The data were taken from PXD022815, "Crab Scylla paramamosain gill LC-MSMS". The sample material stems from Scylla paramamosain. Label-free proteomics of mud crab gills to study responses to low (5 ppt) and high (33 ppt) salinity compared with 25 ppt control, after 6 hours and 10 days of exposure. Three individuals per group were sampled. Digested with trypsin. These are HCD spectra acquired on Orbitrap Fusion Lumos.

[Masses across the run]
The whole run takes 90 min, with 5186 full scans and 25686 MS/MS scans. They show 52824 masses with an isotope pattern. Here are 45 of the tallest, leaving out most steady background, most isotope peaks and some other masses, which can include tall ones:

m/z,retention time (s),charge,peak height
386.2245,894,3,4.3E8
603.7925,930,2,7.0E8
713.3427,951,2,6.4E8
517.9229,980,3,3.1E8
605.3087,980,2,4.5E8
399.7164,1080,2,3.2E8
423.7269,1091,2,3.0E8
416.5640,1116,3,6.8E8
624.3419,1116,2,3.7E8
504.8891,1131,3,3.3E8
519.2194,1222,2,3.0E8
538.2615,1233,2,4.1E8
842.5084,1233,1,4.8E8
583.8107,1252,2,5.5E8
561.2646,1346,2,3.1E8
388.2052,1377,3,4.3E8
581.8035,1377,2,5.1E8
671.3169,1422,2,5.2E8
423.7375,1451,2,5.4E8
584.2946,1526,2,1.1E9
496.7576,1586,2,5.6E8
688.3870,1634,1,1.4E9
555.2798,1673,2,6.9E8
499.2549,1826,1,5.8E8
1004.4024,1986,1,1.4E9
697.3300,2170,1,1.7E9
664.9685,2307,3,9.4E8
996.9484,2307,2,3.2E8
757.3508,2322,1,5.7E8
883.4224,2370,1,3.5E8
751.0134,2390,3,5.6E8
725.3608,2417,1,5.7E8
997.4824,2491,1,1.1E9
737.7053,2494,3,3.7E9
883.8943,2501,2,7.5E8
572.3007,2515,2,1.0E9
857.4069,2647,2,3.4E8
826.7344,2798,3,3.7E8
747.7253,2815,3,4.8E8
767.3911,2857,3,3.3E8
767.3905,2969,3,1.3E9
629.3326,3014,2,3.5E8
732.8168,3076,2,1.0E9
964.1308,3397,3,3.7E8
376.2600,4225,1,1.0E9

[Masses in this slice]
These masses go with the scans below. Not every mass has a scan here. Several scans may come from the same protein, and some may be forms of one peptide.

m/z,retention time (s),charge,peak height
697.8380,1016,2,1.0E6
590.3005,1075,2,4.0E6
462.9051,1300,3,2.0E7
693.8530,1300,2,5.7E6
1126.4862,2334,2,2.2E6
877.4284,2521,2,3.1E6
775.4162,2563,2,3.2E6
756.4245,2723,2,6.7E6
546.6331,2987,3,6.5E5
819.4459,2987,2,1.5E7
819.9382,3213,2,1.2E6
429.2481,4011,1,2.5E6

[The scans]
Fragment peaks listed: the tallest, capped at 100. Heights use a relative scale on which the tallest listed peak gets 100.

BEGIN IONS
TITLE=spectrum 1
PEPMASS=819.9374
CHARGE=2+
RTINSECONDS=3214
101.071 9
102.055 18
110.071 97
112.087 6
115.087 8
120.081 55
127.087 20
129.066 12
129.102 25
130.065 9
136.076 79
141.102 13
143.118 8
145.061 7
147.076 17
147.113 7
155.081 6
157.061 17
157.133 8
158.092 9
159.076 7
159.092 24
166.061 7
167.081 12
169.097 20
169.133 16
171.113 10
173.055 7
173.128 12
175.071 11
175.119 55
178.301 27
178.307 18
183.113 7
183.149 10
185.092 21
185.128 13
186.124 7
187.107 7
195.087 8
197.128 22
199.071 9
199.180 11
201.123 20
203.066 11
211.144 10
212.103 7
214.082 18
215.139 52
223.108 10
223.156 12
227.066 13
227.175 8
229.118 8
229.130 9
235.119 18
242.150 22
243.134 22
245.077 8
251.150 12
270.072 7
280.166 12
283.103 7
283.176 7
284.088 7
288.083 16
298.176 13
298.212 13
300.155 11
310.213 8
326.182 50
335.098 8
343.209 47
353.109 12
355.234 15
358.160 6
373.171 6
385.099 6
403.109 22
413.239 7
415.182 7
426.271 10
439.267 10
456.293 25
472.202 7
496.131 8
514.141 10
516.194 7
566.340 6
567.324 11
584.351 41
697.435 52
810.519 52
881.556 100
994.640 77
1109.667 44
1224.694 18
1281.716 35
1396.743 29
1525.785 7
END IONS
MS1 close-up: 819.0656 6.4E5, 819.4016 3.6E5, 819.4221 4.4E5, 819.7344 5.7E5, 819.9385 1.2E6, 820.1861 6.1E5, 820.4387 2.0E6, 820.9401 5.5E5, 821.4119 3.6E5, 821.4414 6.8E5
Proposed peptides:
#1 IEDGN[+0.9840]DIALIQLPAR (99%)
Marked peaks:
y1 175.119
y3 343.209
y4 456.293
y5 584.351
y6 697.435
y7 810.519
y8 881.556
y9 994.640
y10 1109.667
y11 1224.694
y12 1281.716
y13 1396.743
y14 1525.785
b2 243.134
b3 358.160
b4 415.182
y1-NH3 158.092
y2-NH3 229.130
y3-NH3 326.182
y4-NH3 439.267
y5-NH3 567.324
a2 215.139
PA-CO internal 141.102
DG-CO internal 145.061
IA-CO internal 157.133
PA internal 169.097
DG internal 173.055
LP-CO internal 183.149
IA internal 185.128
LI-CO internal 199.180
DI-CO internal 201.123
LP internal 211.144
ED-H2O internal 227.066
LI internal 227.175
DI internal 229.118
IQ internal 242.150
ED internal 245.077
DGN[+0.9840] internal 288.083
IAL internal 298.212
DIA internal 300.155
LIQ internal 355.234
DGN[+0.9840]D internal 403.109
DIAL internal 413.239
ALIQ internal 426.271
immonium Q 101.071
immonium E 102.055
immonium R-NH3 112.087

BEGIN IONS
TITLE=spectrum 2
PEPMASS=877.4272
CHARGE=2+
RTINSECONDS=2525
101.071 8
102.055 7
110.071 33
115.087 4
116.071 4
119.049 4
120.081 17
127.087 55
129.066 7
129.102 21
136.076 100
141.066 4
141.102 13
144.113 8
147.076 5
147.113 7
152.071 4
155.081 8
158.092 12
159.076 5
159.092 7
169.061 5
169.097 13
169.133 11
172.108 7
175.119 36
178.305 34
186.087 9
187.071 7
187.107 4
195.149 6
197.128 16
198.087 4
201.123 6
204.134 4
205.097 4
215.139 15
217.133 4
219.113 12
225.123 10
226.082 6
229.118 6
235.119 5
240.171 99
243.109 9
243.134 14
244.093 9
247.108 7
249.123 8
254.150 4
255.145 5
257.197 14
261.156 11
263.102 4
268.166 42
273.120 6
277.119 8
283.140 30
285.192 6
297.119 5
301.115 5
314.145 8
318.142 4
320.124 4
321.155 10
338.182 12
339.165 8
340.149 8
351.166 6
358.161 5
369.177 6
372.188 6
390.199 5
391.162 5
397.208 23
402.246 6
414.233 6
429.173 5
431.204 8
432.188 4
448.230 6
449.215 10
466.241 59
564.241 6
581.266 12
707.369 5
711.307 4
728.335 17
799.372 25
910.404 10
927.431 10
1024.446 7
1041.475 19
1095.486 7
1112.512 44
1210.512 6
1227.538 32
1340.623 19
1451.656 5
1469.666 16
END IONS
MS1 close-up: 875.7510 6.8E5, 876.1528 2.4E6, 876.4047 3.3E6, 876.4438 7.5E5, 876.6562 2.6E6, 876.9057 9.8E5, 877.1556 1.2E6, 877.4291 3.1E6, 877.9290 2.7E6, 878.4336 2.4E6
Proposed peptides:
#1 [+43.0058]-KLELDANQAFDQYR (60%)
#2 K[+43.0058]LELDANQAFDQYR (30%)
The site of the modification is ambiguous.
Marked peaks, taking the likeliest candidate:
y1 175.119
y2 338.182
y3 466.241
y4 581.266
y5 728.335
y6 799.372
y7 927.431
y8 1041.475
y9 1112.512
y10 1227.538
y11 1340.623
y12 1469.666
b1 172.108
b2 285.192
b3 414.233
y1-NH3 158.092
y2-NH3 321.155
y3-H2O 448.230
y3-NH3 449.215
y4-NH3 564.241
y5-NH3 711.307
y7-NH3 910.404
y8-NH3 1024.446
y9-NH3 1095.486
y10-NH3 1210.512
y12-H2O 1451.656
b2-NH3 268.166
b3-NH3 397.208
a1 144.113
a2 257.197
DA-CO internal 159.076
AN internal 186.087
DA internal 187.071
LD-CO internal 201.123
LE-CO internal 215.139
AF internal 219.113
LE-H2O internal 225.123
LD internal 229.118
NQ internal 243.109
LE internal 243.134
DQ internal 244.093
FD internal 263.102
DAN internal 301.115
ANQ internal 314.145
ELD-H2O internal 340.149
ELD internal 358.161
FDQ internal 391.162
DANQ internal 429.173
immonium Q 101.071
immonium E 102.055
immonium F 120.081
immonium Y 136.076

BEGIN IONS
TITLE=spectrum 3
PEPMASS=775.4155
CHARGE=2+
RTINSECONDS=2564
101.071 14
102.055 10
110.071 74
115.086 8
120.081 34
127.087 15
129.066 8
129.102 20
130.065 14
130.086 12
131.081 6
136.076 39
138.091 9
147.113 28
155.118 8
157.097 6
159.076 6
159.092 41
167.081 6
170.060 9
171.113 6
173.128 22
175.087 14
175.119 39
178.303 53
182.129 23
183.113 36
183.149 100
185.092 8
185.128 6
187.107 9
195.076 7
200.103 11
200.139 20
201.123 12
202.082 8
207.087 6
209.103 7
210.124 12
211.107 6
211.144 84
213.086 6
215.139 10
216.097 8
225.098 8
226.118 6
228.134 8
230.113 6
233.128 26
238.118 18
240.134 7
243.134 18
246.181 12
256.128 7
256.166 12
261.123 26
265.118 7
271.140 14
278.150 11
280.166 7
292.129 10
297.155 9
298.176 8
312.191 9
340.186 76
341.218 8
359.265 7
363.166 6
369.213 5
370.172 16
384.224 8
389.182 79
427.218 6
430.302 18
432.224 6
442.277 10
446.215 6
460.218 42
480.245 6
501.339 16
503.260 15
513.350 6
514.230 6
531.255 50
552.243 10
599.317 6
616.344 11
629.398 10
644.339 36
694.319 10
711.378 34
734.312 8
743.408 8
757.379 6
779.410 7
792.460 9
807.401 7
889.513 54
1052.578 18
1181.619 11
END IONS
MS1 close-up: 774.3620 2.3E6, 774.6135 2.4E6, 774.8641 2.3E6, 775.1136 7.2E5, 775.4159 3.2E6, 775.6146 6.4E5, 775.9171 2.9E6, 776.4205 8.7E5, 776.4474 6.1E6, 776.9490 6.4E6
Proposed peptides:
#1 ASPLEYPYQAALVK (99%)
Marked peaks:
y1 147.113
y2 246.181
y3 359.265
y4 430.302
y5 501.339
y6 629.398
y7 792.460
y8 889.513
y9 1052.578
y10 1181.619
b2 159.076
b3 256.128
b4 369.213
y1-H2O 129.102
y1-NH3 130.086
b3-H2O 238.118
b5-H2O 480.245
a2 131.081
a3 228.134
a4 341.218
immonium Q 101.071
immonium E 102.055
immonium Y 136.076

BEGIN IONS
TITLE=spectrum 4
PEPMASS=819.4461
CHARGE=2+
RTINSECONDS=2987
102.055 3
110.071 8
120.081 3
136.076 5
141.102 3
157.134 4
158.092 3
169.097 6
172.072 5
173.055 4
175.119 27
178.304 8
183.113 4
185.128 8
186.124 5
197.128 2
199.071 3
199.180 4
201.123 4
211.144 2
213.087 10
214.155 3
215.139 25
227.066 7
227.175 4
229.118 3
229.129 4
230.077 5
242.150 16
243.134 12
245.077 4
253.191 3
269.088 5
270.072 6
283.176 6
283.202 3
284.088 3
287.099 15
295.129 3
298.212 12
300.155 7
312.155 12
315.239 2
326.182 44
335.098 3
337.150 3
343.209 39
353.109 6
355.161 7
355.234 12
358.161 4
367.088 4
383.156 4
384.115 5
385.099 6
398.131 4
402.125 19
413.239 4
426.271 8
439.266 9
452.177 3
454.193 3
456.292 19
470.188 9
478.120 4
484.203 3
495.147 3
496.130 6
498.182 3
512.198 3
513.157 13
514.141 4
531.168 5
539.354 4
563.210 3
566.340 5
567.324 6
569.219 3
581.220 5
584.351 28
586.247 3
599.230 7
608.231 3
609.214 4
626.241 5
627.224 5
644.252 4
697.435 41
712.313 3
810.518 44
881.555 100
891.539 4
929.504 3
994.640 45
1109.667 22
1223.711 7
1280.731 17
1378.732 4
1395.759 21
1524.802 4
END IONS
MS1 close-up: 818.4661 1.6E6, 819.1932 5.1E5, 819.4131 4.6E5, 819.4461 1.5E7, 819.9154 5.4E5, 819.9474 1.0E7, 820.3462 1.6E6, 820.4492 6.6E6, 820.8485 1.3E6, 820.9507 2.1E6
Compared with scan 1, this peptide measures about 0.98 Da lighter. Recurring here: scan 1's y3, y4, y5, y6, y7, y8, y9 and y10. Moved by the same mass: scan 1's y11 to 1223.711, y12 to 1280.731, y13 to 1395.759, y14 to 1524.802.
Proposed peptides:
#1 IEDGNDIALIQLPAR (99%)
Marked peaks:
y1 175.119
y3 343.209
y4 456.292
y5 584.351
y6 697.435
y7 810.518
y8 881.555
y9 994.640
y10 1109.667
y11 1223.711
y12 1280.731
y13 1395.759
y14 1524.802
b2 243.134
b3 358.161
b6 644.252
y1-NH3 158.092
y2-NH3 229.129
y3-NH3 326.182
y4-NH3 439.266
y5-NH3 567.324
y13-NH3 1378.732
b5-NH3 512.198
b6-H2O 626.241
b6-NH3 627.224
a2 215.139
PA-CO internal 141.102
IA-CO internal 157.134
PA internal 169.097
GN internal 172.072
DG internal 173.055
IA internal 185.128
LI-CO internal 199.180
DI-CO internal 201.123
LP internal 211.144
IQ-CO internal 214.155
ED-H2O internal 227.066
LI internal 227.175
DI internal 229.118
ND internal 230.077
IQ internal 242.150
ED internal 245.077
DGN internal 287.099
IAL internal 298.212
DIA internal 300.155
LIQ internal 355.234
DGND internal 402.125
DIAL internal 413.239
ALIQ internal 426.271
immonium E 102.055

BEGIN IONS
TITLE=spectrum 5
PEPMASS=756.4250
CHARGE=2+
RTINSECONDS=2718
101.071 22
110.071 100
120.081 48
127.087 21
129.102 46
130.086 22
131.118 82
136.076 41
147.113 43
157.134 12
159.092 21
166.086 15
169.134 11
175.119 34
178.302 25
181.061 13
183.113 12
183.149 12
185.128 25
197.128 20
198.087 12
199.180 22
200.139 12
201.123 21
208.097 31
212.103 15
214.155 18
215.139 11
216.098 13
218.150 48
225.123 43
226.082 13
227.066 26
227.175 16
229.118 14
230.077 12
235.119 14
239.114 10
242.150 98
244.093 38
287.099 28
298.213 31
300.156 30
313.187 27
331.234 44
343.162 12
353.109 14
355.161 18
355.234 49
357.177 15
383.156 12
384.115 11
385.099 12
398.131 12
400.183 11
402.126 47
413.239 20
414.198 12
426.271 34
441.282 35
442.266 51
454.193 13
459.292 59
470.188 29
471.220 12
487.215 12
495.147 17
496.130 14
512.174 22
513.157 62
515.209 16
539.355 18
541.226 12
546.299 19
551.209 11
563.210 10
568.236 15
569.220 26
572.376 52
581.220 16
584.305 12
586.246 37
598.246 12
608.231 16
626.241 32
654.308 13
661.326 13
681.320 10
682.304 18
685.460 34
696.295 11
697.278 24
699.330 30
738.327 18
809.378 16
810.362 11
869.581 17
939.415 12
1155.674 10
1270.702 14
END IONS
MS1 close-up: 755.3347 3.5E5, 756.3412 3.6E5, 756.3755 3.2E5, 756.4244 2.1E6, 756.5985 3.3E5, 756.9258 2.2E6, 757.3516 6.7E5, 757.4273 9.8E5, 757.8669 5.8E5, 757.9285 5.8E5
Proposed peptides:
#1 IQDGNDIALIQLAK (98%)
Marked peaks:
y1 147.113
y2 218.150
y3 331.234
y4 459.292
y5 572.376
y6 685.460
y8 869.581
y11 1155.674
y12 1270.702
b2 242.150
b3 357.177
b4 414.198
y1-H2O 129.102
y1-NH3 130.086
y2-H2O 200.139
y2-NH3 201.123
y4-H2O 441.282
y4-NH3 442.266
b2-NH3 225.123
b6-NH3 626.241
b8-H2O 809.378
b8-NH3 810.362
a2 214.155
DGN internal 287.099
IAL internal 298.213
DIA internal 300.156
QLA internal 313.187
NDI internal 343.162
LIQ internal 355.234
GNDI internal 400.183
DGND internal 402.126
DIAL internal 413.239
ALIQ internal 426.271
immonium Q 101.071

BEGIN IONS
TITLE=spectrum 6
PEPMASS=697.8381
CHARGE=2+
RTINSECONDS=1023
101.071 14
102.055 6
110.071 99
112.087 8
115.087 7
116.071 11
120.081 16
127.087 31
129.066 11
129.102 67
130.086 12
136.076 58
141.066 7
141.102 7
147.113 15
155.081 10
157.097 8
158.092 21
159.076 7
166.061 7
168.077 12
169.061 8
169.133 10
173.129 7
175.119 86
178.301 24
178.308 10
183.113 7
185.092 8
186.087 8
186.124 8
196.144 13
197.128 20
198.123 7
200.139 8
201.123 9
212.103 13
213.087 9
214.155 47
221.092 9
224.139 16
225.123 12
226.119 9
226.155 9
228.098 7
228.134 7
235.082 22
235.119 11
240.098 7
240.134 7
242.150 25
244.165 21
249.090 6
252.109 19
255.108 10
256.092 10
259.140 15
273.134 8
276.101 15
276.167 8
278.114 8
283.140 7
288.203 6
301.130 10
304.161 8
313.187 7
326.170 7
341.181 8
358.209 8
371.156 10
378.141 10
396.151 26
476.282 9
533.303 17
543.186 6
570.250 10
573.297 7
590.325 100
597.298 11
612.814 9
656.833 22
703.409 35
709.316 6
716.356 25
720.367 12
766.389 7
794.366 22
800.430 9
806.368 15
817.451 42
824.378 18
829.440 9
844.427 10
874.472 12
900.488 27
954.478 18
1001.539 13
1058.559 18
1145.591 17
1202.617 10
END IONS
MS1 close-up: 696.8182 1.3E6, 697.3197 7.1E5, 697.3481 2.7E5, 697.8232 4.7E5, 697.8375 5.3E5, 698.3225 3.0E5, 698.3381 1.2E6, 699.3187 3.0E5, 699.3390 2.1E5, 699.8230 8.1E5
Proposed peptides:
#1 QGSGTM[+15.9949]NLGGSLTR (99%)
Marked peaks:
y1 175.119
y2 276.167
y4 476.282
y5 533.303
y6 590.325
y7 703.409
y8 817.451
b2 186.087
y2-NH3 259.140
y6-NH3 573.297
y8-NH3 800.430
y9-CH4SO 900.488
y10-CH4SO 1001.539
y11-CH4SO 1058.559
y12-CH4SO 1145.591
y13-CH4SO 1202.617
b2-H2O 168.077
b2-NH3 169.061
b3-H2O 255.108
b3-NH3 256.092
a1 101.071
a2 158.092
LGG internal 228.134
immonium R-NH3 112.087

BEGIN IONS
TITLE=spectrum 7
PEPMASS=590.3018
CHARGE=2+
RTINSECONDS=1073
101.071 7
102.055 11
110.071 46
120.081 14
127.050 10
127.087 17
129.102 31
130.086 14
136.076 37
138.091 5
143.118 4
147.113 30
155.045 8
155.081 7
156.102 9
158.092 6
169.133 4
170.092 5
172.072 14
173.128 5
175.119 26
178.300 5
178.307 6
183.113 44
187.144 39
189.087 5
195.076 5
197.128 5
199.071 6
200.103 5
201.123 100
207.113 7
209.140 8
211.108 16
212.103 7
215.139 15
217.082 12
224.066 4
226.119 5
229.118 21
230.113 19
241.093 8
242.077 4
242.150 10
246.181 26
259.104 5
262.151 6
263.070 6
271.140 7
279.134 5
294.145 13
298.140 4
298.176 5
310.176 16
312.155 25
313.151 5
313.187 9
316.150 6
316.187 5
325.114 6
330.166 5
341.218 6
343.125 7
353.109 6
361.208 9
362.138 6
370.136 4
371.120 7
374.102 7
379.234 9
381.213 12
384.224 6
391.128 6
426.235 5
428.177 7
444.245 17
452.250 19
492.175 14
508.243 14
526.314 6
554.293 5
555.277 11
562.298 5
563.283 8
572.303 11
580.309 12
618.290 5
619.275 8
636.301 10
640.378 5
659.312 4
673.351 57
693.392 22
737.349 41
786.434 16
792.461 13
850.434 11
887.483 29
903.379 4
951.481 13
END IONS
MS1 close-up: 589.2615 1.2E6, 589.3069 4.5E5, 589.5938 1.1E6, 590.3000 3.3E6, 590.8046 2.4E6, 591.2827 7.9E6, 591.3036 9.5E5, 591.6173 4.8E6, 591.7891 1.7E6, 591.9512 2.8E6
Proposed peptides:
#1 EVTLTQM[+15.9949]DVK (99%)
Marked peaks:
y1 147.113
y2 246.181
y3 361.208
y4 508.243
y5 636.301
y6 737.349
y7 850.434
y8 951.481
b2 229.118
b3 330.166
y1-H2O 129.102
y1-NH3 130.086
y4-CH4SO 444.245
y5-CH4SO 572.303
y5-H2O 618.290
y5-NH3 619.275
y6-CH4SO 673.351
y7-CH4SO 786.434
y8-CH4SO 887.483
b2-H2O 211.108
b3-H2O 312.155
a1 102.055
a2 201.123
TLT-H2O internal 298.176
TLT internal 316.187
M[+15.9949]DV internal 362.138
QM[+15.9949]D internal 391.128
TQM[+15.9949]D internal 492.175
immonium Q 101.071

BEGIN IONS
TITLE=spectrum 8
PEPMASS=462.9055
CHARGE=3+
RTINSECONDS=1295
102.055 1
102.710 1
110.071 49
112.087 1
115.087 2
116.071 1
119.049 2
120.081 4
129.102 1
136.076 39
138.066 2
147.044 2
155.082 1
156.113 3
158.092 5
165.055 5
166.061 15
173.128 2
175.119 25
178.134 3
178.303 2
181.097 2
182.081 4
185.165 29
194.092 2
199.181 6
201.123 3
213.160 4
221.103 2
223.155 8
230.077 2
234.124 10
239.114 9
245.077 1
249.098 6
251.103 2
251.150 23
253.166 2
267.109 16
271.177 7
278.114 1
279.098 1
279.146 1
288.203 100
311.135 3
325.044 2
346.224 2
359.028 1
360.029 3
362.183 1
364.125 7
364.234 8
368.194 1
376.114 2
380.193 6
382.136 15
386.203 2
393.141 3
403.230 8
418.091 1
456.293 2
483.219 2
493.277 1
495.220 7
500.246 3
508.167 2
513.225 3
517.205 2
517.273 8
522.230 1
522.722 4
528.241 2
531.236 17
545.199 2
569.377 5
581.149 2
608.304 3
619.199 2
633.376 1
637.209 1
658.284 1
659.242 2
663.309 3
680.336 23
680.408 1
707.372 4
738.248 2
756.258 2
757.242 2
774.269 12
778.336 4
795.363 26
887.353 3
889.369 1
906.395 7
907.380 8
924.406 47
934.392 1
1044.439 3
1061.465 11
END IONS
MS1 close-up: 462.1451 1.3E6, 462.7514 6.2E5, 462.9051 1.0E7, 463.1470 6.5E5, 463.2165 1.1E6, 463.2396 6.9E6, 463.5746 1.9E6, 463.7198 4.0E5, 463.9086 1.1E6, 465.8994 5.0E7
Proposed peptides:
#1 VIIHEDYNDLR (99%)
Marked peaks:
y1 175.119
y2 288.203
y3 403.230
y4 517.273
y5 680.336
y6 795.363
y7 924.406
y8 1061.465
y8++ 531.236
b2 213.160
b6 707.372
y1-NH3 158.092
y2-NH3 271.177
y3-NH3 386.203
y4-NH3 500.246
y5-NH3 663.309
y6-NH3 778.336
y7-H2O 906.395
y7-NH3 907.380
y8-NH3 1044.439
y8-H2O++ 522.230
y8-NH3++ 522.722
a2 185.165
IH-CO internal 223.155
ND internal 230.077
HE-CO internal 239.114
ED internal 245.077
HE-H2O internal 249.098
DY-CO internal 251.103
IH internal 251.150
HE internal 267.109
YN internal 278.114
DY internal 279.098
IHE-H2O internal 362.183
HED-H2O internal 364.125
IIH internal 364.234
IHE internal 380.193
HED internal 382.136
DYN internal 393.141
IIHE internal 493.277
IHED internal 495.220
DYND internal 508.167
HEDY internal 545.199
immonium E 102.055
immonium H 110.071
immonium R-NH3 112.087
immonium Y 136.076

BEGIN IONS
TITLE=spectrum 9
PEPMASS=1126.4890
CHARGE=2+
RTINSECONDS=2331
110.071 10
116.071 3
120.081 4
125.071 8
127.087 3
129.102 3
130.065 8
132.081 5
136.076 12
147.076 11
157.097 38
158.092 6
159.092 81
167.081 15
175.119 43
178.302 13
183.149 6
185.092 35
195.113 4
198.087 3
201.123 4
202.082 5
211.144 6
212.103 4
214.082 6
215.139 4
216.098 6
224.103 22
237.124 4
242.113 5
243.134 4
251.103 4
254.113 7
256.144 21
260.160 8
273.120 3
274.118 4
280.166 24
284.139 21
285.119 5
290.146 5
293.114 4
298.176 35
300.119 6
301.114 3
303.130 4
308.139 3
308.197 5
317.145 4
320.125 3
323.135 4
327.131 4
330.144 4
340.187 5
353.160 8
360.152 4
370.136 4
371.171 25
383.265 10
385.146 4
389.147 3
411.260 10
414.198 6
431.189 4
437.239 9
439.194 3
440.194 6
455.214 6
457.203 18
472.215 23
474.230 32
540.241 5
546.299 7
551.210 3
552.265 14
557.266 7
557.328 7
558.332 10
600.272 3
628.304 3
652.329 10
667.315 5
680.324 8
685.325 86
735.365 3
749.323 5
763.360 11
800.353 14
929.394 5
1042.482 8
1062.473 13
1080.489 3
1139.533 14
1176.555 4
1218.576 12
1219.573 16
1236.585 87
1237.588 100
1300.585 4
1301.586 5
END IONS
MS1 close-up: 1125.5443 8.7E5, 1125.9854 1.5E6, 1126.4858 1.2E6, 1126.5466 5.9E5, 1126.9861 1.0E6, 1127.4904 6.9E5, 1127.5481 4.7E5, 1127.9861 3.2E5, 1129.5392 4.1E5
Proposed peptides:
#1 SPWSNTYDPPLEDGAM[+15.9949]PSDR selected as M+1 (30%)
Marked peaks:
y1 175.119
y2 290.146
y4 474.230
y7 749.323
y12 1300.585
b2 185.092
b3 371.171
y1-NH3 158.092
y2-NH3 273.120
y3-NH3 360.152
y4-NH3 457.203
y5-CH4SO 557.266
y6-CH4SO 628.304
y7-CH4SO 685.325
y8-CH4SO 800.353
y9-CH4SO 929.394
y10-CH4SO 1042.482
y11-CH4SO 1139.533
y12-CH4SO 1236.585
b2-H2O 167.081
b3-H2O 353.160
b4-H2O 440.194
a2 157.097
SNT-H2O internal 285.119
PSD internal 300.119
SNT internal 303.130
PPL internal 308.197
PLE internal 340.187
PPLE internal 437.239
PLED internal 455.214
PPLED internal 552.265
immonium Y 136.076
immonium W 159.092
y12-CH4SO M+1 1237.588
y12 M+1 1301.586

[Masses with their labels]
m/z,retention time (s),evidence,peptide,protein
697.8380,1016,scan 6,QGSGTM[+15.9949]NLGGSLTR,F-actin-capping protein subunit beta (A0AAW0THQ6)
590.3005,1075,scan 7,EVTLTQM[+15.9949]DVK,Peptidase S1 domain-containing protein (A0AAW0TZH5)
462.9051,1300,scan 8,VIIHEDYNDLR,Peptidase S1 domain-containing protein (A0AAW0TZH5)
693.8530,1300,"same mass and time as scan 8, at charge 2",VIIHEDYNDLR,Peptidase S1 domain-containing protein (A0AAW0TZH5)
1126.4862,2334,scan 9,SPWSNTYDPPLEDGAM[+15.9949]PSDR selected as M+1 (only a guess),"F-actin-capping protein subunit beta (A0AAW0THQ6), if the peptide is right"
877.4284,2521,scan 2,[+43.0058]-KLELDANQAFDQYR (site uncertain),F-actin-capping protein subunit beta (A0AAW0THQ6)
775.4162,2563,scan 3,ASPLEYPYQAALVK,Peptidase S1 domain-containing protein (A0AAW0TZH5)
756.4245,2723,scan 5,IQDGNDIALIQLAK,Peptidase S1 domain-containing protein (A0AAW0TZH5)
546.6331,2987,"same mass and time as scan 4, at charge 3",IEDGNDIALIQLPAR,Peptidase S1 domain-containing protein (A0AAW0TZH5)
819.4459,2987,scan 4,IEDGNDIALIQLPAR,Peptidase S1 domain-containing protein (A0AAW0TZH5)
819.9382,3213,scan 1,IEDGN[+0.9840]DIALIQLPAR,Peptidase S1 domain-containing protein (A0AAW0TZH5)
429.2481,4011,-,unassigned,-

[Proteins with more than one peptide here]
- Scans 1, 3, 4, 5, 7 and 8: 5 peptides of Peptidase S1 domain-containing protein (O3P69_014856, A0AAW0TZH5). These scans cover residues 192-205, 386-399, 454-479 and 527-536 of its 618 residues.
- Scans 2 and 6: 2 peptides of F-actin-capping protein subunit beta (O3P69_018090, A0AAW0THQ6). These scans cover residues 95-108 and 182-195 of its 279 residues. Scan 9 may belong here too.